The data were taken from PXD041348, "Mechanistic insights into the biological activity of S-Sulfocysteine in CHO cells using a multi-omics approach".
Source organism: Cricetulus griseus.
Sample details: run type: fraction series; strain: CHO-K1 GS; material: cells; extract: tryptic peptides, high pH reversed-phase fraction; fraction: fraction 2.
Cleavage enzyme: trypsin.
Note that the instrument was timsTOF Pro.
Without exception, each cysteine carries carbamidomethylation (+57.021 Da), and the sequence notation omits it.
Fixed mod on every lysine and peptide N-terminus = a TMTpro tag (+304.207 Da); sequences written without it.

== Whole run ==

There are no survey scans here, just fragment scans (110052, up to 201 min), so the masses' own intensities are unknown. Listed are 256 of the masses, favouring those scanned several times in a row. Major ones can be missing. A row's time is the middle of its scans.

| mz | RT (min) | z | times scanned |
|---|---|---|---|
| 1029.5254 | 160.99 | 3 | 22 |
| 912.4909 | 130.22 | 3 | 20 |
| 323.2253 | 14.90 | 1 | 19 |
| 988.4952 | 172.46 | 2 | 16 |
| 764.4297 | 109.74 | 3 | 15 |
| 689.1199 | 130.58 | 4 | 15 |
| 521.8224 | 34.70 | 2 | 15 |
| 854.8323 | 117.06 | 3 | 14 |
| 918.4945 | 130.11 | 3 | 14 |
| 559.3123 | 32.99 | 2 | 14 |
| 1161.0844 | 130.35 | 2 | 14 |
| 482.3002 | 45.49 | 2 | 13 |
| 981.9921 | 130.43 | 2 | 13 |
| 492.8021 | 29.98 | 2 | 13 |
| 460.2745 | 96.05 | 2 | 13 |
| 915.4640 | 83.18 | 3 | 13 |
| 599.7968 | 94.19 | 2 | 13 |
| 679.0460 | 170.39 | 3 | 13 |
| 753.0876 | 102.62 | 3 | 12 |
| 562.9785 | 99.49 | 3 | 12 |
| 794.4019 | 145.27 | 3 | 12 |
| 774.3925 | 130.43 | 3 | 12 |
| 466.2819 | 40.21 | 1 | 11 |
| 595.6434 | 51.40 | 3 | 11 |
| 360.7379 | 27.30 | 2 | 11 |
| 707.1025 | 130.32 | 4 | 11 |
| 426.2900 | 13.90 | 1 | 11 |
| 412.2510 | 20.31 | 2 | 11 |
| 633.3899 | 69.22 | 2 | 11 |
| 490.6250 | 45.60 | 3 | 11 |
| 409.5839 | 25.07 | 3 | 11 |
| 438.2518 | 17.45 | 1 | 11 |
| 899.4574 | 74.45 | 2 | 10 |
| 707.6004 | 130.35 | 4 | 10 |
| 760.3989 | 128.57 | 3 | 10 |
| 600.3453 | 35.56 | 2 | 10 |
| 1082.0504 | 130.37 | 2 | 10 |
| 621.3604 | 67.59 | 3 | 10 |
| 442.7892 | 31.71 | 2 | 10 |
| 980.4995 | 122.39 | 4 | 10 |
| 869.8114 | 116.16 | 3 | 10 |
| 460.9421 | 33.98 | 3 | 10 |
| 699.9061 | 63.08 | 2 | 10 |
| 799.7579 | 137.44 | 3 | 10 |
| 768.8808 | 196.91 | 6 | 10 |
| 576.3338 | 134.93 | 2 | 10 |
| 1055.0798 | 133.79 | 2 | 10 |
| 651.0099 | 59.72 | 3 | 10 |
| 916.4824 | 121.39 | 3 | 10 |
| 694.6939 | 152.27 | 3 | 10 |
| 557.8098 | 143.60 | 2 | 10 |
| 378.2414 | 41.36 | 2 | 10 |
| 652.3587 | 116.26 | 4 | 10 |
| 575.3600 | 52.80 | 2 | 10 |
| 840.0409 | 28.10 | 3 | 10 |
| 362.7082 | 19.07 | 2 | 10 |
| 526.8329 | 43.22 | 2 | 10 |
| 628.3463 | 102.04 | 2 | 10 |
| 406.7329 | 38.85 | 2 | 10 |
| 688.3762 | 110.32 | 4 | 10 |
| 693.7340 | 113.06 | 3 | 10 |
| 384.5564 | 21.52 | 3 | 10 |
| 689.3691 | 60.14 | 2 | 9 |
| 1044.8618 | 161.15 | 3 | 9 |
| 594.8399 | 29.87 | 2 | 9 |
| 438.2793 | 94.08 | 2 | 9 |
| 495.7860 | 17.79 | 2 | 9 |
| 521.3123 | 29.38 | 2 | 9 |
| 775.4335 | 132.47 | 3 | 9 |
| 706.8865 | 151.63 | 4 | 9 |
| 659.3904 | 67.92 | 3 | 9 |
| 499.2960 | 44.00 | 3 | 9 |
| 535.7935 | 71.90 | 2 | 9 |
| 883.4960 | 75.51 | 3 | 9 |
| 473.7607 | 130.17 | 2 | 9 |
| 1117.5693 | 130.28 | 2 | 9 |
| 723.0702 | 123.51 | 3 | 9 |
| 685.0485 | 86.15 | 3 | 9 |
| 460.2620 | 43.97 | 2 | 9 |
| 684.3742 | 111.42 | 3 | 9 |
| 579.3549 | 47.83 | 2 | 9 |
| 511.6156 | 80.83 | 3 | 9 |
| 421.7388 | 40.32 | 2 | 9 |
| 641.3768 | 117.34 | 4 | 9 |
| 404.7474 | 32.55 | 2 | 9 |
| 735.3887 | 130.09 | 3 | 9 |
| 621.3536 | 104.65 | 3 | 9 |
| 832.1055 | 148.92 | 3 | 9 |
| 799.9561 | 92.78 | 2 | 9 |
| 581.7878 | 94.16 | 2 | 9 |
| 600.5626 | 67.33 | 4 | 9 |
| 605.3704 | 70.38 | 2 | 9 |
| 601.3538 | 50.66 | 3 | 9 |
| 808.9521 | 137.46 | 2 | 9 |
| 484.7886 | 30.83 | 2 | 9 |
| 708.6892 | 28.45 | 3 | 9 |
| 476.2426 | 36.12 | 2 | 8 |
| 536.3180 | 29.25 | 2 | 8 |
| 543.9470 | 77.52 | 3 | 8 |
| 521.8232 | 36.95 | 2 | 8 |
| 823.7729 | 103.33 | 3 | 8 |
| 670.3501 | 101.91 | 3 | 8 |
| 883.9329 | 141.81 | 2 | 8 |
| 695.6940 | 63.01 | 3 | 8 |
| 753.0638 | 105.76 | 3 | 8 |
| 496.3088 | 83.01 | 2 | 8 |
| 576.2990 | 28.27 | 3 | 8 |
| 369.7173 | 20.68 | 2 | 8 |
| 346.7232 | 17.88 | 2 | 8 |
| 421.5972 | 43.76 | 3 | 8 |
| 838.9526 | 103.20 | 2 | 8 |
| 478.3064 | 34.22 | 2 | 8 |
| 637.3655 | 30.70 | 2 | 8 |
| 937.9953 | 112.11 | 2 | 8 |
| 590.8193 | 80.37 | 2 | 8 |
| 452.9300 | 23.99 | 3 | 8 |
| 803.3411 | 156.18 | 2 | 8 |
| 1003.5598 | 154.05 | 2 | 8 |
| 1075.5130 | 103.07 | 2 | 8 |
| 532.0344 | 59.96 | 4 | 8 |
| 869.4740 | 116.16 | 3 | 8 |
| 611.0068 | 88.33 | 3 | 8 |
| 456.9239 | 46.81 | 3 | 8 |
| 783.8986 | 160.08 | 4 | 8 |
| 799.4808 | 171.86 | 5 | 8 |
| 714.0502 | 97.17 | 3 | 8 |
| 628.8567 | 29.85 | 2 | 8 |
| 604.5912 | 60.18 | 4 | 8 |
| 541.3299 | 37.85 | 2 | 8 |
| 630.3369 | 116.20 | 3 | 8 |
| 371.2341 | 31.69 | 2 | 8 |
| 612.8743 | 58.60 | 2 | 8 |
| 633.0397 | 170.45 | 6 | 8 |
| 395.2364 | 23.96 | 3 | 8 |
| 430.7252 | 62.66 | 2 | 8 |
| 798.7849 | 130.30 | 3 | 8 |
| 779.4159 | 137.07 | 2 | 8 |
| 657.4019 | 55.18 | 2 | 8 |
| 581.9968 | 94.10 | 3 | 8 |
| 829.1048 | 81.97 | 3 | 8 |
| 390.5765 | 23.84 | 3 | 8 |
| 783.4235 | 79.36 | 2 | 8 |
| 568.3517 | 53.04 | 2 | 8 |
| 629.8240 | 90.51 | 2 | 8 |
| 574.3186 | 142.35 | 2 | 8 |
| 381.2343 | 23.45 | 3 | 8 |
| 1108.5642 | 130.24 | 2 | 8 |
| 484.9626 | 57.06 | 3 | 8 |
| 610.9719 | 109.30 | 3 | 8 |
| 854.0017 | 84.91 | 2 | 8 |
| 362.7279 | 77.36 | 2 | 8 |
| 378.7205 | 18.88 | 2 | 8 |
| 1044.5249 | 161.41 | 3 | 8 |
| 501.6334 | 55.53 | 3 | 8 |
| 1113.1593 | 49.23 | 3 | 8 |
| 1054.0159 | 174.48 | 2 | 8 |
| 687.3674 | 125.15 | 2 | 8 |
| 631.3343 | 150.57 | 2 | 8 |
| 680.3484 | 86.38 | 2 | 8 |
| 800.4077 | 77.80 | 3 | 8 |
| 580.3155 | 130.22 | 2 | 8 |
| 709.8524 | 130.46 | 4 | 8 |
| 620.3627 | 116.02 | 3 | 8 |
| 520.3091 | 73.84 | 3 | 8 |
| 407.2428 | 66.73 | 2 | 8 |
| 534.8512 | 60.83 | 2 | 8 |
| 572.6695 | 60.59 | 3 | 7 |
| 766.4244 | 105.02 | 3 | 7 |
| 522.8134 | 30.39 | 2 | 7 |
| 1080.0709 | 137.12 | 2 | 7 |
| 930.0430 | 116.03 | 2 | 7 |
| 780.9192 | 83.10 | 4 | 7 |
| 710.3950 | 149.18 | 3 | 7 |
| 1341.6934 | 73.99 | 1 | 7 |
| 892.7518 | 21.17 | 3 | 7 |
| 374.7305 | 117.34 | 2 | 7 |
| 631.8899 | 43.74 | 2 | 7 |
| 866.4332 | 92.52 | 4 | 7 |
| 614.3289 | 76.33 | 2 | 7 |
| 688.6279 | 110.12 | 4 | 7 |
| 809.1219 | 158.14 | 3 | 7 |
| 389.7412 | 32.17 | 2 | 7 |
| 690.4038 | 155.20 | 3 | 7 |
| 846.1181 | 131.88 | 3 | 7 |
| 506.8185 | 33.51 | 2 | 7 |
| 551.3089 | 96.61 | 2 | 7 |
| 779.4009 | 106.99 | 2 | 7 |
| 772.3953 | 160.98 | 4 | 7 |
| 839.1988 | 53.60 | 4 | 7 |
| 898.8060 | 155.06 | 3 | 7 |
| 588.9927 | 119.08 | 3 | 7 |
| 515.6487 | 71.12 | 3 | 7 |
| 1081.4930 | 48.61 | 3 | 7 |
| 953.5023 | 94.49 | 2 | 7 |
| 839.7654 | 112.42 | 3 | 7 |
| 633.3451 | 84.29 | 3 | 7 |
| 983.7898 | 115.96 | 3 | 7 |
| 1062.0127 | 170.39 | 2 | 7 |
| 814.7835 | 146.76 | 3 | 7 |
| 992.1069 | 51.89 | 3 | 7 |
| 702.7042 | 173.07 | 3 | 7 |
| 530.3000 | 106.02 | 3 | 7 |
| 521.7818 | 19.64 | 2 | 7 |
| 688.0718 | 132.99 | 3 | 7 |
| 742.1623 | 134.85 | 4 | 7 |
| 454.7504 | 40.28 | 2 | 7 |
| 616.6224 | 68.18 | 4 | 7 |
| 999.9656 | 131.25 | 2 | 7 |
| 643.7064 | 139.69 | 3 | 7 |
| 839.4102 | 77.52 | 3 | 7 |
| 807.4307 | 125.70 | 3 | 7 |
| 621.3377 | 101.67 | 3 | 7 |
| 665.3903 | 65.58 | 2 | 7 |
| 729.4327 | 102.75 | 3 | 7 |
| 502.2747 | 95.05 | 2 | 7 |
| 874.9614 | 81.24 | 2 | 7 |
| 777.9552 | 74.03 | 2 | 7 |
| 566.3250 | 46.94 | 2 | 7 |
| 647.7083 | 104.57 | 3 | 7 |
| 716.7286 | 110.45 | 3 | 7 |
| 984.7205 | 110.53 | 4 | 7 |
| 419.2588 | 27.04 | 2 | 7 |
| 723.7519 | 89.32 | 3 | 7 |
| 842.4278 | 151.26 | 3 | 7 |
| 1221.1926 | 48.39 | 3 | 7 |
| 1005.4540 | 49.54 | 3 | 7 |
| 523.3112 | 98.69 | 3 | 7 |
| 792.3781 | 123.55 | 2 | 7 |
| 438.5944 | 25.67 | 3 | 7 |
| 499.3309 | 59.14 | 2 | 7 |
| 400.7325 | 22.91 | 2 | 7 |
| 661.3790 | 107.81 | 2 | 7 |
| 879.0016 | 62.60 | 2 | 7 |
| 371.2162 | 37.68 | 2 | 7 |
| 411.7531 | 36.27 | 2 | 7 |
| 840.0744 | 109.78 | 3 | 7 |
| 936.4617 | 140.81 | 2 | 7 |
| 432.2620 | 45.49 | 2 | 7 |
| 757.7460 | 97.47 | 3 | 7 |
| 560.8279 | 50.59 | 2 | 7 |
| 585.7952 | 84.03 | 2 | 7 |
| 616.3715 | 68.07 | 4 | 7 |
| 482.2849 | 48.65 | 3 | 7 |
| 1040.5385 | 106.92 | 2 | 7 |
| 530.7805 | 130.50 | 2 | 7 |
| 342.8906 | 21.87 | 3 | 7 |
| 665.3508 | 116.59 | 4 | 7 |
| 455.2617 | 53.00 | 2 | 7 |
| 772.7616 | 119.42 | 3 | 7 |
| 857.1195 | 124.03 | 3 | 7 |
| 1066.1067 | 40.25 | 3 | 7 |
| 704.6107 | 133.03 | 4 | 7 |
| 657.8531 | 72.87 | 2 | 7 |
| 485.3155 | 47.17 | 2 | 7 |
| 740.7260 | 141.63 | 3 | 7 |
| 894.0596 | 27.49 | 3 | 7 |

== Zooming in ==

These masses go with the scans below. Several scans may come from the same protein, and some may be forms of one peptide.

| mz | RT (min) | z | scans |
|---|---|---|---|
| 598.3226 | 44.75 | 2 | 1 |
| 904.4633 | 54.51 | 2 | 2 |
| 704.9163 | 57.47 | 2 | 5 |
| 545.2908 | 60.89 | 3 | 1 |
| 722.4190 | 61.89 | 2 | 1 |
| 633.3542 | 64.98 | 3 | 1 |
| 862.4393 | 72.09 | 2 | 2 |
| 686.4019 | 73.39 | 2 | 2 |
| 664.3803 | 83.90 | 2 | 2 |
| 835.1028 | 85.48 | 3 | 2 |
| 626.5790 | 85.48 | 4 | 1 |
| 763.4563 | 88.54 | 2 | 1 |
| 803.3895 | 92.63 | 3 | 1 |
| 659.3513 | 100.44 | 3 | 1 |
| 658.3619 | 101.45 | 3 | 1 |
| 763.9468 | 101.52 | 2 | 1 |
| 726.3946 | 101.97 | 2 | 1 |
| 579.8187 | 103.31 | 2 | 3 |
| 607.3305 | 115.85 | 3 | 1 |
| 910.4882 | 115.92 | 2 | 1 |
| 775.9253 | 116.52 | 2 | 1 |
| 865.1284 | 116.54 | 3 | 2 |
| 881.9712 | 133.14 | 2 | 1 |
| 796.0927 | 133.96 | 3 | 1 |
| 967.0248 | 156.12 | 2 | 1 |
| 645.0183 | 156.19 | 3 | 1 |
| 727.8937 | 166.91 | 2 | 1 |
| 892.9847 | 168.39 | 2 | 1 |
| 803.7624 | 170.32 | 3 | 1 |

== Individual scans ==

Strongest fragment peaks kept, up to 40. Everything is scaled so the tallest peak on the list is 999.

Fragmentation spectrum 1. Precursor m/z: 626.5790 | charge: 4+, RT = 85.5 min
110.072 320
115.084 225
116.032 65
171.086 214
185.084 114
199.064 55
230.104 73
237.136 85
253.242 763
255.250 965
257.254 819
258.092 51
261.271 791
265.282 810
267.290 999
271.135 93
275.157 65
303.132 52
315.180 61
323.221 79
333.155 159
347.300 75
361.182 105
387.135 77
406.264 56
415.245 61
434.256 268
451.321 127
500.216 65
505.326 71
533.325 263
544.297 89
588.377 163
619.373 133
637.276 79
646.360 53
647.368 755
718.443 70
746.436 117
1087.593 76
Likeliest peptide: EVNVSPCPTQPCELHK
Match confidence: 90%
Alternative assignments: none close
Annotated peaks:
110.072 320 imm. H
115.084 225 n/a
116.032 65 n/a
171.086 214 n/a
185.084 114 n/a
199.064 55 n/a
230.104 73 n/a
237.136 85 n/a
253.242 763 n/a
255.250 965 n/a
257.254 819 n/a
258.092 51 n/a
261.271 791 n/a
265.282 810 n/a
267.290 999 n/a
271.135 93 n/a
275.157 65 n/a
303.132 52 n/a
315.180 61 n/a
323.221 79 n/a
333.155 159 n/a
347.300 75 n/a
361.182 105 n/a
387.135 77 int(PCE)
406.264 56 a1
415.245 61 n/a
434.256 268 b1
451.321 127 y1
500.216 65 int(PCEL)
505.326 71 a2
533.325 263 b2
544.297 89 y6(2+)
588.377 163 y2
619.373 133 a3
637.276 79 int(PCELH)
646.360 53 n/a
647.368 755 b3
718.443 70 a4
746.436 117 b4
1087.593 76 y6

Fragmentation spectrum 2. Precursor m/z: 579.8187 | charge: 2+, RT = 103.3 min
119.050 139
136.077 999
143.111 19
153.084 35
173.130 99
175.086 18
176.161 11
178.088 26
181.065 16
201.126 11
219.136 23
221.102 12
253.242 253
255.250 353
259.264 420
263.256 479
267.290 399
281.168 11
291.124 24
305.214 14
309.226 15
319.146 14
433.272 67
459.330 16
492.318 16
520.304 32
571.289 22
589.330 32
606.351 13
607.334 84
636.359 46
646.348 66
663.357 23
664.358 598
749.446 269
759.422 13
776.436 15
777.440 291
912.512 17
Likeliest peptide: QSSGLYSL
Match confidence: 99%
Alternative assignments: none close
Annotated peaks:
119.050 139 n/a
136.077 999 imm. Y
143.111 19 n/a
153.084 35 n/a
173.130 99 n/a
175.086 18 n/a
176.161 11 n/a
178.088 26 n/a
181.065 16 n/a
201.126 11 y2-H2O
219.136 23 y2
221.102 12 n/a
253.242 253 n/a
255.250 353 n/a
259.264 420 n/a
263.256 479 n/a
267.290 399 n/a
281.168 11 n/a
291.124 24 n/a
305.214 14 intact tag
309.226 15 n/a
319.146 14 n/a
433.272 67 b1
459.330 16 n/a
492.318 16 n/a
520.304 32 b2
571.289 22 n/a
589.330 32 b3-H2O
606.351 13 n/a
607.334 84 b3
636.359 46 a4
646.348 66 b4-H2O
663.357 23 n/a
664.358 598 b4
749.446 269 a5
759.422 13 n/a
776.436 15 n/a
777.440 291 b5
912.512 17 n/a

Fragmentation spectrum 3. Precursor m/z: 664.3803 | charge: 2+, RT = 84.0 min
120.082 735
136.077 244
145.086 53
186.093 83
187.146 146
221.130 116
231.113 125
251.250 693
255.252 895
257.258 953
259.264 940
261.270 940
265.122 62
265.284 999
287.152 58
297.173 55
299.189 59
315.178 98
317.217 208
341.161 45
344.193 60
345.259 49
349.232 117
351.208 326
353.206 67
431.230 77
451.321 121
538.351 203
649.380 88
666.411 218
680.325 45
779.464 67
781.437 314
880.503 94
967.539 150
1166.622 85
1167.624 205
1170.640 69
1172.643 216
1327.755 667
Likeliest peptide: YVVISTADR
Match confidence: 55%
Alternative assignments: SDPGGASK at M+1, probability 10%
Annotated peaks for the leading candidate:
120.082 735 n/a
136.077 244 imm. Y
145.086 53 n/a
186.093 83 n/a
187.146 146 n/a
221.130 116 n/a
231.113 125 n/a
251.250 693 n/a
255.252 895 n/a
257.258 953 n/a
259.264 940 n/a
261.270 940 n/a
265.122 62 n/a
265.284 999 n/a
287.152 58 n/a
297.173 55 n/a
299.189 59 n/a
315.178 98 n/a
317.217 208 n/a
341.161 45 n/a
344.193 60 n/a
345.259 49 n/a
349.232 117 n/a
351.208 326 n/a
353.206 67 n/a
431.230 77 n/a
451.321 121 n/a
538.351 203 n/a
649.380 88 n/a
666.411 218 b3
680.325 45 n/a
779.464 67 n/a
781.437 314 n/a
880.503 94 n/a
967.539 150 n/a
1166.622 85 n/a
1167.624 205 n/a
1170.640 69 n/a
1172.643 216 n/a
1327.755 667 precursor

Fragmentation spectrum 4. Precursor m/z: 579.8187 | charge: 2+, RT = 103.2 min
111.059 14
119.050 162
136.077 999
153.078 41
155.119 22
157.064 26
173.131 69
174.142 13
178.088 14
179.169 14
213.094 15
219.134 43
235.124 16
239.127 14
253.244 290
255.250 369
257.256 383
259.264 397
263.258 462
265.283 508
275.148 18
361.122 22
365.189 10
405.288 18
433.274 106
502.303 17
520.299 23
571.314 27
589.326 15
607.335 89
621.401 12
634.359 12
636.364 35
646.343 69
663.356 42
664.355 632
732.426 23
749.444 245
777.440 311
The same precursor as scan 2 and at about the same time. Recurring here: scan 2's b1, b2, b3, b4, b5 and y2.
Likeliest peptide: QSSGLYSL
Match confidence: 98%
Alternative assignments: none close
Annotated peaks:
111.059 14 n/a
119.050 162 n/a
136.077 999 imm. Y
153.078 41 n/a
155.119 22 n/a
157.064 26 n/a
173.131 69 n/a
174.142 13 n/a
178.088 14 n/a
179.169 14 n/a
213.094 15 n/a
219.134 43 y2
235.124 16 n/a
239.127 14 n/a
253.244 290 n/a
255.250 369 n/a
257.256 383 n/a
259.264 397 n/a
263.258 462 n/a
265.283 508 n/a
275.148 18 n/a
361.122 22 n/a
365.189 10 n/a
405.288 18 n/a
433.274 106 b1
502.303 17 n/a
520.299 23 b2
571.314 27 precursor-NH3(2+)
589.326 15 b3-H2O
607.335 89 b3
621.401 12 n/a
634.359 12 n/a
636.364 35 a4
646.343 69 b4-H2O
663.356 42 n/a
664.355 632 b4
732.426 23 n/a
749.444 245 a5
777.440 311 b5

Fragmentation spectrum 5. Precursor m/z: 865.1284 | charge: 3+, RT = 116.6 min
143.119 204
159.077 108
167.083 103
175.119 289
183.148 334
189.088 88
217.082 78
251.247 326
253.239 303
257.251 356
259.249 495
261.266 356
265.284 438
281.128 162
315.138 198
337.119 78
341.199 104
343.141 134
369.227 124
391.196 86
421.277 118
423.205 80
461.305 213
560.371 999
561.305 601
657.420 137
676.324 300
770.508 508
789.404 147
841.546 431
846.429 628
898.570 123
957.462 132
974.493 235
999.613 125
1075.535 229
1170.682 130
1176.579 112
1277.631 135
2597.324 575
Likeliest peptide: none found

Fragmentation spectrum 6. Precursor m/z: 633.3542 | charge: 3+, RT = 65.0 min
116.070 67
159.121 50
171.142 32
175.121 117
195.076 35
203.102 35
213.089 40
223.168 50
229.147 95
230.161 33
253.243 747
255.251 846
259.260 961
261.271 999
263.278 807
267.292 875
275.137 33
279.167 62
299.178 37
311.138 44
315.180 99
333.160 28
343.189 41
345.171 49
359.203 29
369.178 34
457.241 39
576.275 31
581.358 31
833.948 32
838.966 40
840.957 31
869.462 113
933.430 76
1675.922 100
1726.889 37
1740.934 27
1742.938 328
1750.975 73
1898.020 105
Likeliest peptide: KEVVEETENGR
Match confidence: 90%
Alternative assignments: none close
Annotated peaks:
116.070 67 n/a
159.121 50 n/a
171.142 32 n/a
175.121 117 y1
195.076 35 n/a
203.102 35 n/a
213.089 40 n/a
223.168 50 n/a
229.147 95 n/a
230.161 33 n/a
253.243 747 n/a
255.251 846 n/a
259.260 961 n/a
261.271 999 n/a
263.278 807 n/a
267.292 875 n/a
275.137 33 n/a
279.167 62 n/a
299.178 37 n/a
311.138 44 n/a
315.180 99 n/a
333.160 28 n/a
343.189 41 n/a
345.171 49 n/a
359.203 29 n/a
369.178 34 n/a
457.241 39 n/a
576.275 31 y5
581.358 31 n/a
833.948 32 b9(2+)
838.966 40 n/a
840.957 31 n/a
869.462 113 n/a
933.430 76 y8
1675.922 100 n/a
1726.889 37 n/a
1740.934 27 n/a
1742.938 328 n/a
1750.975 73 n/a
1898.020 105 n/a

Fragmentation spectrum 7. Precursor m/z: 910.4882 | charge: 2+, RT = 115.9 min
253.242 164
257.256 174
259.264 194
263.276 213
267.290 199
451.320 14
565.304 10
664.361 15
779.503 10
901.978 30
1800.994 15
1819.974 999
Likeliest peptide: EMVFDDTNLK
Match confidence: 90%
Alternative assignments: none close
Annotated peaks:
253.242 164 n/a
257.256 174 n/a
259.264 194 n/a
263.276 213 n/a
267.290 199 n/a
451.320 14 y1
565.304 10 b2
664.361 15 b3
779.503 10 y4
901.978 30 precursor-NH3(2+)
1800.994 15 n/a
1819.974 999 precursor

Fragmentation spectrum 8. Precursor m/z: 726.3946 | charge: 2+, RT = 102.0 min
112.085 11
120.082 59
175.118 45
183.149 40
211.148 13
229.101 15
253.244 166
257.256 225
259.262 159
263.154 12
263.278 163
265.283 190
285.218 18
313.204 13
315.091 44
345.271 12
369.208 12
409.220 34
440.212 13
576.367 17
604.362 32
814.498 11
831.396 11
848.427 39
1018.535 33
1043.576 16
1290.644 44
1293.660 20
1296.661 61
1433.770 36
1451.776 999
Likeliest peptide: EGLPINDFSR
Match confidence: 85%
Alternative assignments: none close
Annotated peaks:
112.085 11 n/a
120.082 59 imm. F
175.118 45 y1
183.149 40 n/a
211.148 13 n/a
229.101 15 n/a
253.244 166 n/a
257.256 225 n/a
259.262 159 n/a
263.154 12 n/a
263.278 163 n/a
265.283 190 n/a
285.218 18 n/a
313.204 13 n/a
315.091 44 n/a
345.271 12 n/a
369.208 12 n/a
409.220 34 y3
440.212 13 n/a
576.367 17 a3
604.362 32 b3
814.498 11 b5
831.396 11 y7-NH3
848.427 39 y7
1018.535 33 y9
1043.576 16 b7
1290.644 44 n/a
1293.660 20 n/a
1296.661 61 n/a
1433.770 36 n/a
1451.776 999 precursor

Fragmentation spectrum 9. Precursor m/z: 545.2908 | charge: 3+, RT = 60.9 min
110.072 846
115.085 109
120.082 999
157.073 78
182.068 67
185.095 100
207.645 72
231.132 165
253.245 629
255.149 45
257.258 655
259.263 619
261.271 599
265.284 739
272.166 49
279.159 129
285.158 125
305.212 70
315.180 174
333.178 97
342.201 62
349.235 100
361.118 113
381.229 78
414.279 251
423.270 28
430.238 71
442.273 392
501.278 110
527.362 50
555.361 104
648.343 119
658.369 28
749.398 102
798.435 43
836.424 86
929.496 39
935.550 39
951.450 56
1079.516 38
Likeliest peptide: HLQDSTFAASPR
Match confidence: 99%
Alternative assignments: none close
Annotated peaks:
110.072 846 imm. H
115.085 109 n/a
120.082 999 imm. F
157.073 78 n/a
182.068 67 n/a
185.095 100 n/a
207.645 72 n/a
231.132 165 n/a
253.245 629 n/a
255.149 45 y2-NH3
257.258 655 n/a
259.263 619 n/a
261.271 599 n/a
265.284 739 n/a
272.166 49 n/a
279.159 129 n/a
285.158 125 n/a
305.212 70 intact tag
315.180 174 n/a
333.178 97 n/a
342.201 62 n/a
349.235 100 n/a
361.118 113 n/a
381.229 78 n/a
414.279 251 a1
423.270 28 n/a
430.238 71 y4
442.273 392 b1
501.278 110 y5
527.362 50 a2
555.361 104 b2
648.343 119 y6
658.369 28 n/a
749.398 102 y7
798.435 43 b4
836.424 86 y8
929.496 39 n/a
935.550 39 n/a
951.450 56 y9
1079.516 38 y10

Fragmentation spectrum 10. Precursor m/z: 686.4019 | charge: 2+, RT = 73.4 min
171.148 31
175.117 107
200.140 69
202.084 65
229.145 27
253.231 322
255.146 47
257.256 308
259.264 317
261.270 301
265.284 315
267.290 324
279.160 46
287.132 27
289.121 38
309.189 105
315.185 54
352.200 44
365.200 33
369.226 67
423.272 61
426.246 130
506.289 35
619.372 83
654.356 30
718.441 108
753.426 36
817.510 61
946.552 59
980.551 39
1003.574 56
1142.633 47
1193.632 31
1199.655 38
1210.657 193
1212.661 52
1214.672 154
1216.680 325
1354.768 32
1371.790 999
Likeliest peptide: SNIVVEGPPR
Match confidence: 99%
Alternative assignments: none close
Annotated peaks:
171.148 31 n/a
175.117 107 y1
200.140 69 n/a
202.084 65 n/a
229.145 27 n/a
253.231 322 n/a
255.146 47 y2-NH3
257.256 308 n/a
259.264 317 n/a
261.270 301 n/a
265.284 315 n/a
267.290 324 n/a
279.160 46 n/a
287.132 27 n/a
289.121 38 n/a
309.189 105 n/a
315.185 54 n/a
352.200 44 y3-NH3
365.200 33 n/a
369.226 67 y3
423.272 61 n/a
426.246 130 y4
506.289 35 b2
619.372 83 b3
654.356 30 y6
718.441 108 b4
753.426 36 y7
817.510 61 b5
946.552 59 b6
980.551 39 y9
1003.574 56 b7
1142.633 47 n/a
1193.632 31 n/a
1199.655 38 n/a
1210.657 193 n/a
1212.661 52 n/a
1214.672 154 n/a
1216.680 325 n/a
1354.768 32 n/a
1371.790 999 precursor

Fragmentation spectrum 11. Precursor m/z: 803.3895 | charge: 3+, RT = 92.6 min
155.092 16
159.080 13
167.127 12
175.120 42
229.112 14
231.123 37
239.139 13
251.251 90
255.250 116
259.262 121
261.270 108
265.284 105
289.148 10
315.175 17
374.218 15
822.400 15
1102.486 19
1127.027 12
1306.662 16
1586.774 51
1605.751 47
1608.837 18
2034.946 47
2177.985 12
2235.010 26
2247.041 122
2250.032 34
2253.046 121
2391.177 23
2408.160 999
Likeliest peptide: CLEDLASGRPGCGELDAQR
Match confidence: 60%
Alternative assignments: none close
Annotated peaks:
155.092 16 n/a
159.080 13 n/a
167.127 12 n/a
175.120 42 y1
229.112 14 n/a
231.123 37 n/a
239.139 13 n/a
251.251 90 n/a
255.250 116 n/a
259.262 121 n/a
261.270 108 n/a
265.284 105 n/a
289.148 10 n/a
315.175 17 n/a
374.218 15 y3
822.400 15 b4
1102.486 19 y10
1127.027 12 n/a
1306.662 16 b9
1586.774 51 y15
1605.751 47 n/a
1608.837 18 n/a
2034.946 47 b16
2177.985 12 n/a
2235.010 26 n/a
2247.041 122 n/a
2250.032 34 n/a
2253.046 121 n/a
2391.177 23 n/a
2408.160 999 precursor

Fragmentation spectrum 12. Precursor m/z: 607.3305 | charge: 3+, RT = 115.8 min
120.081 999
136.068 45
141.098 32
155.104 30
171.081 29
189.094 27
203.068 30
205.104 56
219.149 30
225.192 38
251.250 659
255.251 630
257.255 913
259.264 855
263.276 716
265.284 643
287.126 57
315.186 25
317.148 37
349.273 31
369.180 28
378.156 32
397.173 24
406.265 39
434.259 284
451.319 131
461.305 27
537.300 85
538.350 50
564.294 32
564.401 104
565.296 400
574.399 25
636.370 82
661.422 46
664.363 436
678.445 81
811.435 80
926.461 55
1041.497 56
The same neutral mass as scan 7, at another charge and at about the same time. Recurring here: scan 7's b2, b3 and y1.
Likeliest peptide: EMVFDDTNLK
Match confidence: 99%
Alternative assignments: none close
Annotated peaks:
120.081 999 imm. F
136.068 45 n/a
141.098 32 n/a
155.104 30 n/a
171.081 29 n/a
189.094 27 n/a
203.068 30 n/a
205.104 56 n/a
219.149 30 n/a
225.192 38 n/a
251.250 659 n/a
255.251 630 n/a
257.255 913 n/a
259.264 855 n/a
263.276 716 n/a
265.284 643 n/a
287.126 57 n/a
315.186 25 n/a
317.148 37 n/a
349.273 31 n/a
369.180 28 n/a
378.156 32 n/a
397.173 24 n/a
406.265 39 a1
434.259 284 b1
451.319 131 y1
461.305 27 n/a
537.300 85 a2
538.350 50 n/a
564.294 32 n/a
564.401 104 y2
565.296 400 b2
574.399 25 n/a
636.370 82 a3
661.422 46 y3-NH3
664.363 436 b3
678.445 81 y3
811.435 80 b4
926.461 55 b5
1041.497 56 b6

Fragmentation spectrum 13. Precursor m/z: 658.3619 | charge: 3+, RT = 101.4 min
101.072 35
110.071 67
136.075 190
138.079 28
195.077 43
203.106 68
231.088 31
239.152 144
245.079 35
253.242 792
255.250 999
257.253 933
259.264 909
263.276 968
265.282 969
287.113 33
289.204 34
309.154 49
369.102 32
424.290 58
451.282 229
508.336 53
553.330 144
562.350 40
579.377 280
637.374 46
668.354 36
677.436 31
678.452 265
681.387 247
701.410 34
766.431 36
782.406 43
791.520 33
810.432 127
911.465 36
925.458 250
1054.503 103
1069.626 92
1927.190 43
Likeliest peptide: FTQEDEQLVQK
Match confidence: 99%
Alternative assignments: none close
Annotated peaks:
101.072 35 imm. Q
110.071 67 n/a
136.075 190 n/a
138.079 28 n/a
195.077 43 n/a
203.106 68 n/a
231.088 31 n/a
239.152 144 n/a
245.079 35 n/a
253.242 792 n/a
255.250 999 n/a
257.253 933 n/a
259.264 909 n/a
263.276 968 n/a
265.282 969 n/a
287.113 33 n/a
289.204 34 n/a
309.154 49 n/a
369.102 32 n/a
424.290 58 a1
451.282 229 n/a
508.336 53 n/a
553.330 144 b2
562.350 40 y2-NH3
579.377 280 y2
637.374 46 n/a
668.354 36 n/a
677.436 31 n/a
678.452 265 y3
681.387 247 b3
701.410 34 n/a
766.431 36 n/a
782.406 43 n/a
791.520 33 y4
810.432 127 b4
911.465 36 n/a
925.458 250 b5
1054.503 103 b6
1069.626 92 n/a
1927.190 43 n/a

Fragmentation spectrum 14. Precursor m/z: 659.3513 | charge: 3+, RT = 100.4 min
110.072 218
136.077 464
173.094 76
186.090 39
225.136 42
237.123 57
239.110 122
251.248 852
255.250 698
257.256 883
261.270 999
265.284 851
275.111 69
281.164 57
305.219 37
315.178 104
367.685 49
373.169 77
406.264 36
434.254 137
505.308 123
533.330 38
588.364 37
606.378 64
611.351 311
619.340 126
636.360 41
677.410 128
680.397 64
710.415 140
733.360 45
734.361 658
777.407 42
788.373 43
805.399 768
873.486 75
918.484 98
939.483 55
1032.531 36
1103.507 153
Likeliest peptide: EANDALNAYVCK
Match confidence: 99%
Alternative assignments: none close
Annotated peaks:
110.072 218 n/a
136.077 464 imm. Y
173.094 76 n/a
186.090 39 n/a
225.136 42 n/a
237.123 57 n/a
239.110 122 n/a
251.248 852 n/a
255.250 698 n/a
257.256 883 n/a
261.270 999 n/a
265.284 851 n/a
275.111 69 n/a
281.164 57 n/a
305.219 37 n/a
315.178 104 n/a
367.685 49 n/a
373.169 77 n/a
406.264 36 a1
434.254 137 b1
505.308 123 n/a
533.330 38 n/a
588.364 37 n/a
606.378 64 n/a
611.351 311 y2
619.340 126 b3
636.360 41 n/a
677.410 128 n/a
680.397 64 n/a
710.415 140 y3
733.360 45 n/a
734.361 658 b4
777.407 42 a5
788.373 43 b5-NH3
805.399 768 b5
873.486 75 y4
918.484 98 b6
939.483 55 n/a
1032.531 36 b7
1103.507 153 n/a

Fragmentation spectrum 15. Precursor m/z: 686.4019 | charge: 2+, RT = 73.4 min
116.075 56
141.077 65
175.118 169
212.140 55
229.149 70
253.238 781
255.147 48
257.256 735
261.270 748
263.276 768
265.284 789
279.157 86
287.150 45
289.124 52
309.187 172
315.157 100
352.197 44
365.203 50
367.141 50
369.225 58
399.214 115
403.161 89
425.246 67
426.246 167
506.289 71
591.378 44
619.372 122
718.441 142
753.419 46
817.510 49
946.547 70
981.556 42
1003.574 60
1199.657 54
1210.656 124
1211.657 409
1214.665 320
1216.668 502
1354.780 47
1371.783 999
The same precursor as scan 10 and at about the same time. Recurring here: that scan's b4, b5, b6, b7, y1, y3, y4 and y7.
Likeliest peptide: SNIVVEGPPR
Match confidence: 90%
Alternative assignments: none close
Annotated peaks:
116.075 56 n/a
141.077 65 n/a
175.118 169 y1
212.140 55 n/a
229.149 70 n/a
253.238 781 n/a
255.147 48 y2-NH3
257.256 735 n/a
261.270 748 n/a
263.276 768 n/a
265.284 789 n/a
279.157 86 n/a
287.150 45 n/a
289.124 52 n/a
309.187 172 n/a
315.157 100 n/a
352.197 44 y3-NH3
365.203 50 n/a
367.141 50 n/a
369.225 58 y3
399.214 115 n/a
403.161 89 n/a
425.246 67 y8-NH3(2+)
426.246 167 y4
506.289 71 b2
591.378 44 a3
619.372 122 b3
718.441 142 b4
753.419 46 y7
817.510 49 b5
946.547 70 b6
981.556 42 n/a
1003.574 60 b7
1199.657 54 n/a
1210.656 124 n/a
1211.657 409 n/a
1214.665 320 n/a
1216.668 502 n/a
1354.780 47 n/a
1371.783 999 precursor

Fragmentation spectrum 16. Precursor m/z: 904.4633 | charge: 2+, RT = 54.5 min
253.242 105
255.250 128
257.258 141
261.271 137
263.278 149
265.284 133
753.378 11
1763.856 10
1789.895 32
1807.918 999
Likeliest peptide: STMEQCTSQK
Match confidence: 60%
Alternative assignments: none close
Annotated peaks:
253.242 105 n/a
255.250 128 n/a
257.258 141 n/a
261.271 137 n/a
263.278 149 n/a
265.284 133 n/a
753.378 11 b4
1763.856 10 n/a
1789.895 32 n/a
1807.918 999 precursor

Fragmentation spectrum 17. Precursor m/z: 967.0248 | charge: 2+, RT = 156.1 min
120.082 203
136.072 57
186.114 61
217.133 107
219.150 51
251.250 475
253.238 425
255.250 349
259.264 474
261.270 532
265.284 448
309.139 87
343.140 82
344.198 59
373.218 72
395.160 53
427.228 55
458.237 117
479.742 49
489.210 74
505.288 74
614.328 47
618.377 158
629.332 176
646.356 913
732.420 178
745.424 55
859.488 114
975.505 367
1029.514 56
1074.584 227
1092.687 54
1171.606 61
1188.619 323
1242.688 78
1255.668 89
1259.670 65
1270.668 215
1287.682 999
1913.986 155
Likeliest peptide: EALNQDVNVPFVNGI
Match confidence: 99%
Alternative assignments: none close
Annotated peaks:
120.082 203 imm. F
136.072 57 n/a
186.114 61 n/a
217.133 107 n/a
219.150 51 n/a
251.250 475 n/a
253.238 425 n/a
255.250 349 n/a
259.264 474 n/a
261.270 532 n/a
265.284 448 n/a
309.139 87 n/a
343.140 82 n/a
344.198 59 int(VPF)
373.218 72 n/a
395.160 53 n/a
427.228 55 int(ALNQ)
458.237 117 int(NVPF)
479.742 49 n/a
489.210 74 n/a
505.288 74 b2
614.328 47 n/a
618.377 158 b3
629.332 176 y6-NH3
646.356 913 y6
732.420 178 b4
745.424 55 y7
859.488 114 n/a
975.505 367 b6
1029.514 56 n/a
1074.584 227 b7
1092.687 54 n/a
1171.606 61 n/a
1188.619 323 b8
1242.688 78 n/a
1255.668 89 n/a
1259.670 65 n/a
1270.668 215 b9-NH3
1287.682 999 b9
1913.986 155 n/a

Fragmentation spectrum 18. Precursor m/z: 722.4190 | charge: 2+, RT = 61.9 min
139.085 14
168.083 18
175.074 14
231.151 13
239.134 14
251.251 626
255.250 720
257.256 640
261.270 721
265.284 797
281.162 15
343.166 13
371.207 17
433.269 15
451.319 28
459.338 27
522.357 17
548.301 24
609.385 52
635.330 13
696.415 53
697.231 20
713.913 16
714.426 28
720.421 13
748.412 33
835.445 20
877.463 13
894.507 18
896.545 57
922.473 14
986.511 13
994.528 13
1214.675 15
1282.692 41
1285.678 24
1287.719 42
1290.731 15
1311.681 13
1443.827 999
Likeliest peptide: QDSLSSAK
Match confidence: 90%
Alternative assignments: none close
Annotated peaks:
139.085 14 n/a
168.083 18 n/a
175.074 14 n/a
231.151 13 n/a
239.134 14 n/a
251.251 626 n/a
255.250 720 n/a
257.256 640 n/a
261.270 721 n/a
265.284 797 n/a
281.162 15 n/a
343.166 13 n/a
371.207 17 n/a
433.269 15 b1
451.319 28 y1
459.338 27 n/a
522.357 17 y2
548.301 24 b2
609.385 52 y3
635.330 13 b3
696.415 53 y4
697.231 20 n/a
713.913 16 precursor-NH3(2+)
714.426 28 n/a
720.421 13 a4
748.412 33 b4
835.445 20 b5
877.463 13 n/a
894.507 18 n/a
896.545 57 y6
922.473 14 b6
986.511 13 n/a
994.528 13 y7-NH3
1214.675 15 n/a
1282.692 41 n/a
1285.678 24 n/a
1287.719 42 n/a
1290.731 15 n/a
1311.681 13 n/a
1443.827 999 precursor

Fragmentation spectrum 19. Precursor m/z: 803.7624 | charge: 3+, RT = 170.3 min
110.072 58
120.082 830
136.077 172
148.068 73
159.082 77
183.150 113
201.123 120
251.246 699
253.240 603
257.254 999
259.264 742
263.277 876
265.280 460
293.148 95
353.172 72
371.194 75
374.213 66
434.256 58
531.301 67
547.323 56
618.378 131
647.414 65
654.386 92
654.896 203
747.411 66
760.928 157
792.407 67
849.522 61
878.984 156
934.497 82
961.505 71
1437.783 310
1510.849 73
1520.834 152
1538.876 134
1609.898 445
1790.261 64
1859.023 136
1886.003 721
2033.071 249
Likeliest peptide: ELAEEKETAFEFLSSA
Match confidence: 99%
Alternative assignments: none close
Annotated peaks:
110.072 58 n/a
120.082 830 imm. F
136.077 172 n/a
148.068 73 n/a
159.082 77 n/a
183.150 113 n/a
201.123 120 n/a
251.246 699 n/a
253.240 603 n/a
257.254 999 n/a
259.264 742 n/a
263.277 876 n/a
265.280 460 n/a
293.148 95 n/a
353.172 72 n/a
371.194 75 n/a
374.213 66 n/a
434.256 58 b1
531.301 67 n/a
547.323 56 n/a
618.378 131 b3
647.414 65 n/a
654.386 92 n/a
654.896 203 b6(2+)
747.411 66 b4
760.928 157 b8-H2O(2+)
792.407 67 n/a
849.522 61 n/a
878.984 156 b10(2+)
934.497 82 b11-H2O(2+)
961.505 71 n/a
1437.783 310 b7
1510.849 73 n/a
1520.834 152 b8-H2O
1538.876 134 b8
1609.898 445 b9
1790.261 64 n/a
1859.023 136 n/a
1886.003 721 b11
2033.071 249 b12

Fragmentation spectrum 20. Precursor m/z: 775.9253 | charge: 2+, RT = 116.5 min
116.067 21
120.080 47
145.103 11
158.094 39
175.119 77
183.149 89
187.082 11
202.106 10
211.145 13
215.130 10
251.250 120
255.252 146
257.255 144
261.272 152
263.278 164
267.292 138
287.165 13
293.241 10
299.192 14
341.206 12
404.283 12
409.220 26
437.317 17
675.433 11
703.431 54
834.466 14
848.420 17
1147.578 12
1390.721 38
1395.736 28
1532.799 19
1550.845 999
Relative to scan 8, the neutral mass is about 99.06 Da heavier. Recurring here: scan 8's y1, y3 and y7. Moved by the same mass: scan 8's b3 to 703.431 (b4 here).
Likeliest peptide: VEGLPINDFSR
Match confidence: 70%
Alternative assignments: none close
Annotated peaks:
116.067 21 n/a
120.080 47 imm. F
145.103 11 n/a
158.094 39 y1-NH3
175.119 77 y1
183.149 89 n/a
187.082 11 n/a
202.106 10 n/a
211.145 13 n/a
215.130 10 n/a
251.250 120 n/a
255.252 146 n/a
257.255 144 n/a
261.272 152 n/a
263.278 164 n/a
267.292 138 n/a
287.165 13 n/a
293.241 10 n/a
299.192 14 n/a
341.206 12 n/a
404.283 12 b1
409.220 26 y3
437.317 17 n/a
675.433 11 a4
703.431 54 b4
834.466 14 n/a
848.420 17 y7
1147.578 12 y10
1390.721 38 n/a
1395.736 28 n/a
1532.799 19 n/a
1550.845 999 precursor

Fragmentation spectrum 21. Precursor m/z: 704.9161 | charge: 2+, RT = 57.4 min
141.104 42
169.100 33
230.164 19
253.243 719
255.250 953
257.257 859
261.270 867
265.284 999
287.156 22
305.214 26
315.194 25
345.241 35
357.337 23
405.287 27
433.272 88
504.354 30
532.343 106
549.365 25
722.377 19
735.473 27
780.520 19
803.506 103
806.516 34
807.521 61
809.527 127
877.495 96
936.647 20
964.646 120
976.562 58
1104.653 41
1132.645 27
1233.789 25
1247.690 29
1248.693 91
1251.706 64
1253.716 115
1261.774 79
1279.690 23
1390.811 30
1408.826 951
Likeliest peptide: QVKPAEE
Match confidence: 90%
Alternative assignments: none close
Annotated peaks:
141.104 42 n/a
169.100 33 n/a
230.164 19 n/a
253.243 719 n/a
255.250 953 n/a
257.257 859 n/a
261.270 867 n/a
265.284 999 n/a
287.156 22 n/a
305.214 26 intact tag
315.194 25 n/a
345.241 35 n/a
357.337 23 n/a
405.287 27 n/a
433.272 88 b1
504.354 30 n/a
532.343 106 b2
549.365 25 n/a
722.377 19 n/a
735.473 27 n/a
780.520 19 n/a
803.506 103 n/a
806.516 34 n/a
807.521 61 n/a
809.527 127 n/a
877.495 96 y5
936.647 20 a3
964.646 120 b3
976.562 58 y6
1104.653 41 n/a
1132.645 27 n/a
1233.789 25 n/a
1247.690 29 n/a
1248.693 91 n/a
1251.706 64 n/a
1253.716 115 n/a
1261.774 79 b6
1279.690 23 n/a
1390.811 30 n/a
1408.826 951 precursor

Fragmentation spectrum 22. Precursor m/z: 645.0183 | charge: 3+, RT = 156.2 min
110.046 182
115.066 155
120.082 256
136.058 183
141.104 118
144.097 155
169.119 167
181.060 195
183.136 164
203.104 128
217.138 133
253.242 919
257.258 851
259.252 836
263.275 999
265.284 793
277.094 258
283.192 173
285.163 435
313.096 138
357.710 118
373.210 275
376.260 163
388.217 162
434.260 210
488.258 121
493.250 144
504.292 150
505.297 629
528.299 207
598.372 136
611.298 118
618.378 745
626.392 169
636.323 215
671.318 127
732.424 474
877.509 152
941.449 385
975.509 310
The same neutral mass as scan 17, in a different charge state and at about the same time. The peaks in common include that scan's b2, b3, b4 and b6.
Likeliest peptide: EALNQDVNVPFVNGI
Match confidence: 90%
Alternative assignments: none close
Annotated peaks:
110.046 182 n/a
115.066 155 n/a
120.082 256 imm. F
136.058 183 n/a
141.104 118 n/a
144.097 155 n/a
169.119 167 n/a
181.060 195 n/a
183.136 164 n/a
203.104 128 n/a
217.138 133 n/a
253.242 919 n/a
257.258 851 n/a
259.252 836 n/a
263.275 999 n/a
265.284 793 n/a
277.094 258 n/a
283.192 173 n/a
285.163 435 n/a
313.096 138 n/a
357.710 118 n/a
373.210 275 n/a
376.260 163 n/a
388.217 162 n/a
434.260 210 b1
488.258 121 n/a
493.250 144 n/a
504.292 150 n/a
505.297 629 b2
528.299 207 n/a
598.372 136 n/a
611.298 118 n/a
618.378 745 b3
626.392 169 n/a
636.323 215 n/a
671.318 127 n/a
732.424 474 b4
877.509 152 n/a
941.449 385 n/a
975.509 310 b6

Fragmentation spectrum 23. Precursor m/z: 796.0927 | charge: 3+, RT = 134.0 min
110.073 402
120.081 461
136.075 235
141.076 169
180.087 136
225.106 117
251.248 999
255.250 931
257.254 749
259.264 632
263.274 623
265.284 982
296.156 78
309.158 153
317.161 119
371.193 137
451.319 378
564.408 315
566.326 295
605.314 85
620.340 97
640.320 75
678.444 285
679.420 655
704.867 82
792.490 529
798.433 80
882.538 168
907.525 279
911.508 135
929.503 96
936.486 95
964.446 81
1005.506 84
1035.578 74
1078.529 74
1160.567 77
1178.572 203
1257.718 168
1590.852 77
Likeliest peptide: none found

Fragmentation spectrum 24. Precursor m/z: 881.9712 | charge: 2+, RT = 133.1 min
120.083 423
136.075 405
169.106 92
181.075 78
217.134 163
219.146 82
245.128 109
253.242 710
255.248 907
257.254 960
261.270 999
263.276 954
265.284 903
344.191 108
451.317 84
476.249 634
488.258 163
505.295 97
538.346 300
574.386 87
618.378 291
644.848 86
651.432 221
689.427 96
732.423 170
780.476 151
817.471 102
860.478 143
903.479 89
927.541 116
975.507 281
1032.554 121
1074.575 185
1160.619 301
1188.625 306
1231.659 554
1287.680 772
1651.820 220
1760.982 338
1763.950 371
Relative to scan 22, the neutral mass is about 170.11 Da lighter. The peaks in common include scan 22's b2, b3, b4 and b6.
Likeliest peptide: EALNQDVNVPFVN
Match confidence: 99%
Alternative assignments: none close
Annotated peaks:
120.083 423 imm. F
136.075 405 n/a
169.106 92 n/a
181.075 78 n/a
217.134 163 n/a
219.146 82 n/a
245.128 109 n/a
253.242 710 n/a
255.248 907 n/a
257.254 960 n/a
261.270 999 n/a
263.276 954 n/a
265.284 903 n/a
344.191 108 n/a
451.317 84 n/a
476.249 634 y4
488.258 163 n/a
505.295 97 b2
538.346 300 n/a
574.386 87 n/a
618.378 291 b3
644.848 86 n/a
651.432 221 n/a
689.427 96 n/a
732.423 170 b4
780.476 151 n/a
817.471 102 n/a
860.478 143 b5
903.479 89 n/a
927.541 116 n/a
975.507 281 b6
1032.554 121 n/a
1074.575 185 b7
1160.619 301 a8
1188.625 306 b8
1231.659 554 n/a
1287.680 772 b9
1651.820 220 n/a
1760.982 338 n/a
1763.950 371 n/a

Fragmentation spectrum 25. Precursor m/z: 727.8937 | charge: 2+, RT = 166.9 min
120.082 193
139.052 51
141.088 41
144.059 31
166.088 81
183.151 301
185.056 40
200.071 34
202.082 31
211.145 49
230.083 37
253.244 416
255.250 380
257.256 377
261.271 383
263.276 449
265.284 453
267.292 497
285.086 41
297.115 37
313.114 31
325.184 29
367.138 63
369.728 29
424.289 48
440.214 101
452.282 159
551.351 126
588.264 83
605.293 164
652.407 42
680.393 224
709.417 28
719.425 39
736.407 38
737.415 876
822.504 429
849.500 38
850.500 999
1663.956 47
Likeliest peptide: FVEGLPINDF
Match confidence: 99%
Alternative assignments: none close
Annotated peaks:
120.082 193 imm. F
139.052 51 n/a
141.088 41 n/a
144.059 31 n/a
166.088 81 y1
183.151 301 n/a
185.056 40 n/a
200.071 34 n/a
202.082 31 n/a
211.145 49 n/a
230.083 37 n/a
253.244 416 n/a
255.250 380 n/a
257.256 377 n/a
261.271 383 n/a
263.276 449 n/a
265.284 453 n/a
267.292 497 n/a
285.086 41 n/a
297.115 37 n/a
313.114 31 n/a
325.184 29 int(PIN)
367.138 63 n/a
369.728 29 n/a
424.289 48 a1
440.214 101 int(PIND)
452.282 159 b1
551.351 126 b2
588.264 83 y5-NH3
605.293 164 y5
652.407 42 n/a
680.393 224 b3
709.417 28 a4
719.425 39 n/a
736.407 38 n/a
737.415 876 b4
822.504 429 a5
849.500 38 n/a
850.500 999 b5
1663.956 47 n/a

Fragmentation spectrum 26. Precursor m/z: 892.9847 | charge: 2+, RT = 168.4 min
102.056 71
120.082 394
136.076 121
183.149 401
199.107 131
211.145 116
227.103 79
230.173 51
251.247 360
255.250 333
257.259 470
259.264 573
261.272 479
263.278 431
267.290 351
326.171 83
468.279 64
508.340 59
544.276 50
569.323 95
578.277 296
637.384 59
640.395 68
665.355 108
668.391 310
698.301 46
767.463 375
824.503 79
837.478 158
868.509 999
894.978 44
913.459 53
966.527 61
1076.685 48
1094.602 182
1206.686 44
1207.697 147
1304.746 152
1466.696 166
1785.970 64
Likeliest peptide: YTVVTPELPIDFS
Match confidence: 99%
Alternative assignments: none close
Annotated peaks:
102.056 71 imm. E
120.082 394 imm. F
136.076 121 imm. Y
183.149 401 n/a
199.107 131 n/a
211.145 116 n/a
227.103 79 n/a
230.173 51 n/a
251.247 360 n/a
255.250 333 n/a
257.259 470 n/a
259.264 573 n/a
261.272 479 n/a
263.278 431 n/a
267.290 351 n/a
326.171 83 int(PID)
468.279 64 b1
508.340 59 n/a
544.276 50 n/a
569.323 95 b2
578.277 296 y5
637.384 59 n/a
640.395 68 a3
665.355 108 n/a
668.391 310 b3
698.301 46 n/a
767.463 375 b4
824.503 79 n/a
837.478 158 n/a
868.509 999 b5
894.978 44 n/a
913.459 53 n/a
966.527 61 n/a
1076.685 48 n/a
1094.602 182 b7
1206.686 44 n/a
1207.697 147 b8
1304.746 152 b9
1466.696 166 n/a
1785.970 64 n/a

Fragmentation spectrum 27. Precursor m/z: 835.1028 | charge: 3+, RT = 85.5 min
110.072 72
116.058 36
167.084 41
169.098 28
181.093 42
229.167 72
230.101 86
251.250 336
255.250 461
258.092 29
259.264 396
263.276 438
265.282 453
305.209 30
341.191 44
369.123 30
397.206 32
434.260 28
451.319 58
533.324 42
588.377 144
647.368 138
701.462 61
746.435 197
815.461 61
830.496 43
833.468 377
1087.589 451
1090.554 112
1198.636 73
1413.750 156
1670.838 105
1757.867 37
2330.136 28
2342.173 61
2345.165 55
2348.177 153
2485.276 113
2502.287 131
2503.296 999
The same neutral mass as scan 1, in a different charge state and at about the same time. Recurring here: that scan's b1, b2, b3, b4, y1, y2 and y6.
Likeliest peptide: EVNVSPCPTQPCELHK
Match confidence: 99%
Alternative assignments: none close
Annotated peaks:
110.072 72 imm. H
116.058 36 n/a
167.084 41 n/a
169.098 28 n/a
181.093 42 n/a
229.167 72 n/a
230.101 86 n/a
251.250 336 n/a
255.250 461 n/a
258.092 29 n/a
259.264 396 n/a
263.276 438 n/a
265.282 453 n/a
305.209 30 n/a
341.191 44 n/a
369.123 30 n/a
397.206 32 n/a
434.260 28 b1
451.319 58 y1
533.324 42 b2
588.377 144 y2
647.368 138 b3
701.462 61 y3
746.435 197 b4
815.461 61 b5-H2O
830.496 43 y4
833.468 377 b5
1087.589 451 y6
1090.554 112 b7
1198.636 73 y7-NH3
1413.750 156 y9
1670.838 105 y11
1757.867 37 y12
2330.136 28 n/a
2342.173 61 n/a
2345.165 55 n/a
2348.177 153 n/a
2485.276 113 n/a
2502.287 131 n/a
2503.296 999 precursor

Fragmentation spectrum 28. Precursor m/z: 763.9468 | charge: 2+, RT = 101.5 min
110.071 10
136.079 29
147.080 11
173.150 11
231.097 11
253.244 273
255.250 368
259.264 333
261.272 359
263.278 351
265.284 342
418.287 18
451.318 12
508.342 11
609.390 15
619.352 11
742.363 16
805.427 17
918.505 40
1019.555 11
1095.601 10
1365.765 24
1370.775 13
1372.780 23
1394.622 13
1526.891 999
Likeliest peptide: IEEELTGK
Match confidence: 90%
Alternative assignments: none close
Annotated peaks:
110.071 10 n/a
136.079 29 n/a
147.080 11 n/a
173.150 11 n/a
231.097 11 n/a
253.244 273 n/a
255.250 368 n/a
259.264 333 n/a
261.272 359 n/a
263.278 351 n/a
265.284 342 n/a
418.287 18 n/a
451.318 12 y1
508.342 11 y2
609.390 15 y3
619.352 11 n/a
742.363 16 n/a
805.427 17 b4
918.505 40 b5
1019.555 11 b6
1095.601 10 n/a
1365.765 24 n/a
1370.775 13 n/a
1372.780 23 n/a
1394.622 13 n/a
1526.891 999 precursor

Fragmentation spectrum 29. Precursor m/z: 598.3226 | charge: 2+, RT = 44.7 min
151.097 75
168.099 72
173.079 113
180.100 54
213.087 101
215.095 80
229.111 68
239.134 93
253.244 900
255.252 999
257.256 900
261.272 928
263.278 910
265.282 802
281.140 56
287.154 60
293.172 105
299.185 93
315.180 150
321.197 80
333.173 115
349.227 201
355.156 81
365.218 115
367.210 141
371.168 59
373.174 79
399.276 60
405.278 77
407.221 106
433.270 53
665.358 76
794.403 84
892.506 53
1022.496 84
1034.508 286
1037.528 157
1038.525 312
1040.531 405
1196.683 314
Likeliest peptide: QMTEQVR
Match confidence: 90%
Alternative assignments: none close
Annotated peaks:
151.097 75 n/a
168.099 72 n/a
173.079 113 n/a
180.100 54 n/a
213.087 101 n/a
215.095 80 n/a
229.111 68 n/a
239.134 93 n/a
253.244 900 n/a
255.252 999 n/a
257.256 900 n/a
261.272 928 n/a
263.278 910 n/a
265.282 802 n/a
281.140 56 n/a
287.154 60 n/a
293.172 105 n/a
299.185 93 n/a
315.180 150 n/a
321.197 80 n/a
333.173 115 n/a
349.227 201 n/a
355.156 81 n/a
365.218 115 n/a
367.210 141 n/a
371.168 59 n/a
373.174 79 n/a
399.276 60 n/a
405.278 77 a1
407.221 106 n/a
433.270 53 b1
665.358 76 b3
794.403 84 b4
892.506 53 n/a
1022.496 84 n/a
1034.508 286 n/a
1037.528 157 n/a
1038.525 312 n/a
1040.531 405 n/a
1196.683 314 n/a

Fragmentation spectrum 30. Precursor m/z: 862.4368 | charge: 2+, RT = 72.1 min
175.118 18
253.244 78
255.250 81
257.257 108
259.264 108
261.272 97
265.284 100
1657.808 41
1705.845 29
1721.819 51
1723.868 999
Likeliest peptide: QQIANELNSSCR
Match confidence: 60%
Alternative assignments: none close
Annotated peaks:
175.118 18 y1
253.244 78 n/a
255.250 81 n/a
257.257 108 n/a
259.264 108 n/a
261.272 97 n/a
265.284 100 n/a
1657.808 41 n/a
1705.845 29 n/a
1721.819 51 n/a
1723.868 999 precursor

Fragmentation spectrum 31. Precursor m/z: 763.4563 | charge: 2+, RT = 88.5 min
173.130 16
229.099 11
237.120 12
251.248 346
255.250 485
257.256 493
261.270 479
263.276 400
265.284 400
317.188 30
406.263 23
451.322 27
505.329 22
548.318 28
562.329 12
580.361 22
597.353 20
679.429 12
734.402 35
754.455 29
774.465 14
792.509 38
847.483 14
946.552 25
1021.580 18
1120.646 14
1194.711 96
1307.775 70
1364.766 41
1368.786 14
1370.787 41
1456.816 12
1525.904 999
Likeliest peptide: TVGGDLVEK
Match confidence: 90%
Alternative assignments: none close
Annotated peaks:
173.130 16 n/a
229.099 11 n/a
237.120 12 n/a
251.248 346 n/a
255.250 485 n/a
257.256 493 n/a
261.270 479 n/a
263.276 400 n/a
265.284 400 n/a
317.188 30 n/a
406.263 23 b1
451.322 27 y1
505.329 22 b2
548.318 28 n/a
562.329 12 n/a
580.361 22 y2
597.353 20 n/a
679.429 12 y3
734.402 35 b5
754.455 29 precursor-H2O(2+)
774.465 14 n/a
792.509 38 y4
847.483 14 b6
946.552 25 b7
1021.580 18 y7
1120.646 14 y8
1194.711 96 n/a
1307.775 70 n/a
1364.766 41 n/a
1368.786 14 n/a
1370.787 41 n/a
1456.816 12 n/a
1525.904 999 precursor

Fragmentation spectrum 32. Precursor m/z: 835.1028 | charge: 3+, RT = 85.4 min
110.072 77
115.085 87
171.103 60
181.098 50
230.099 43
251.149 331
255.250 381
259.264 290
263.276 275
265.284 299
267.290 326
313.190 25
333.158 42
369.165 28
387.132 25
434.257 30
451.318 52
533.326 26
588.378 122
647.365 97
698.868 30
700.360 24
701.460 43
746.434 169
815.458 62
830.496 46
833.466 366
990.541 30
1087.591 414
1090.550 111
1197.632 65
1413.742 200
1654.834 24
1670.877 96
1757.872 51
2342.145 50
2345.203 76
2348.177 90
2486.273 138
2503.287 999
Same precursor as scan 27 and at about the same time. Recurring here: that scan's b7, y1, y2, y3, y4, y6, y9 and y12.
Likeliest peptide: EVNVSPCPTQPCELHK
Match confidence: 99%
Alternative assignments: none close
Annotated peaks:
110.072 77 imm. H
115.085 87 n/a
171.103 60 n/a
181.098 50 n/a
230.099 43 n/a
251.149 331 n/a
255.250 381 n/a
259.264 290 n/a
263.276 275 n/a
265.284 299 n/a
267.290 326 n/a
313.190 25 n/a
333.158 42 n/a
369.165 28 n/a
387.132 25 int(PCE)
434.257 30 b1
451.318 52 y1
533.326 26 b2
588.378 122 y2
647.365 97 b3
698.868 30 y9-NH3(2+)
700.360 24 n/a
701.460 43 y3
746.434 169 b4
815.458 62 b5-H2O
830.496 46 y4
833.466 366 b5
990.541 30 y5
1087.591 414 y6
1090.550 111 b7
1197.632 65 y7-H2O
1413.742 200 y9
1654.834 24 n/a
1670.877 96 n/a
1757.872 51 y12
2342.145 50 n/a
2345.203 76 n/a
2348.177 90 n/a
2486.273 138 n/a
2503.287 999 precursor

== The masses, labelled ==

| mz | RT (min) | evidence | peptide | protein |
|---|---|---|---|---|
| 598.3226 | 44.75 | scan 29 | QMTEQVR | Nup85 |
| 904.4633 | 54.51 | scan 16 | STMEQCTSQK (uncertain) | Washc5, if the peptide is right |
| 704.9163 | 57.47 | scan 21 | QVKPAEE | Dctn3 |
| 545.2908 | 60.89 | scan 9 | HLQDSTFAASPR | Nup85 |
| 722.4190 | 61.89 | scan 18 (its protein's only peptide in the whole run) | QDSLSSAK | Snx33 (rests on one peptide) |
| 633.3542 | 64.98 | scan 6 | KEVVEETENGR | Ptma |
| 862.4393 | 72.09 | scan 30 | QQIANELNSSCR (uncertain) | Washc5, if the peptide is right |
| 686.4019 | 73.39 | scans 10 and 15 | SNIVVEGPPR | BSG |
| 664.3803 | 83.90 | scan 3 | YVVISTADR (uncertain) | BSG, if the peptide is right |
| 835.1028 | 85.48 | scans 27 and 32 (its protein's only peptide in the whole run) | EVNVSPCPTQPCELHK | NPC2 (rests on one peptide) |
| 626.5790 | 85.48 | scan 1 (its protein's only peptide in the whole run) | EVNVSPCPTQPCELHK | NPC2 (rests on one peptide) |
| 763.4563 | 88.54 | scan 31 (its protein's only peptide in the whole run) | TVGGDLVEK | Fars2 (rests on one peptide) |
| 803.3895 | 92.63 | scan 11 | CLEDLASGRPGCGELDAQR (uncertain) | Nup85, if the peptide is right |
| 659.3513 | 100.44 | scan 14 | EANDALNAYVCK | Integrator complex subunit 3 (A0A061IPT4) |
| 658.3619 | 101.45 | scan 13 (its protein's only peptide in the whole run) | FTQEDEQLVQK | Znfx1 (rests on one peptide) |
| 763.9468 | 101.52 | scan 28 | IEEELTGK | Nup85 |
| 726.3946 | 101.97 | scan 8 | EGLPINDFSR | Mdh1 |
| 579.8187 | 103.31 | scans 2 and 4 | QSSGLYSL | - |
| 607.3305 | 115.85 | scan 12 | EMVFDDTNLK | protein-tyrosine-phosphatase (A0A061I2I6) |
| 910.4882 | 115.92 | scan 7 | EMVFDDTNLK | protein-tyrosine-phosphatase (A0A061I2I6) |
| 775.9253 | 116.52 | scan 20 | VEGLPINDFSR (uncertain) | Mdh1, if the peptide is right |
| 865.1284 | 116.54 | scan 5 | unknown | - |
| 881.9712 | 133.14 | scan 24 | EALNQDVNVPFVN | Lrrc8d |
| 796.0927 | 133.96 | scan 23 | unknown | - |
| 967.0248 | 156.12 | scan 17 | EALNQDVNVPFVNGI | Lrrc8d |
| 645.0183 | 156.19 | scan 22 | EALNQDVNVPFVNGI | Lrrc8d |
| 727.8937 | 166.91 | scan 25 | FVEGLPINDF | Mdh1 |
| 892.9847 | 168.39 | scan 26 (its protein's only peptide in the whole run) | YTVVTPELPIDFS | Tmem135 (rests on one peptide) |
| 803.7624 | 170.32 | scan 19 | ELAEEKETAFEFLSSA | Mdh1 |

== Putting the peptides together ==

- Scans 8, 19 and 25: 3 peptides of Malate dehydrogenase (Mdh1, G3HDQ2). These scans cover residues 299-310 and 319-334 of its 334 residues. Scan 20 may belong here too.
- Scans 9, 28 and 29: 3 peptides of Nuclear pore complex protein Nup85 (Nup85, A0A9J7GBW9). These scans cover residues 86-93, 269-280 and 462-468 of its 657 residues. Scan 11 may belong here too.
- Scans 17, 22 and 24: 2 peptides of Volume-regulated anion channel subunit LRRC8D (Lrrc8d, A0A061HWP9). These scans cover residues 841-855 of its 855 residues.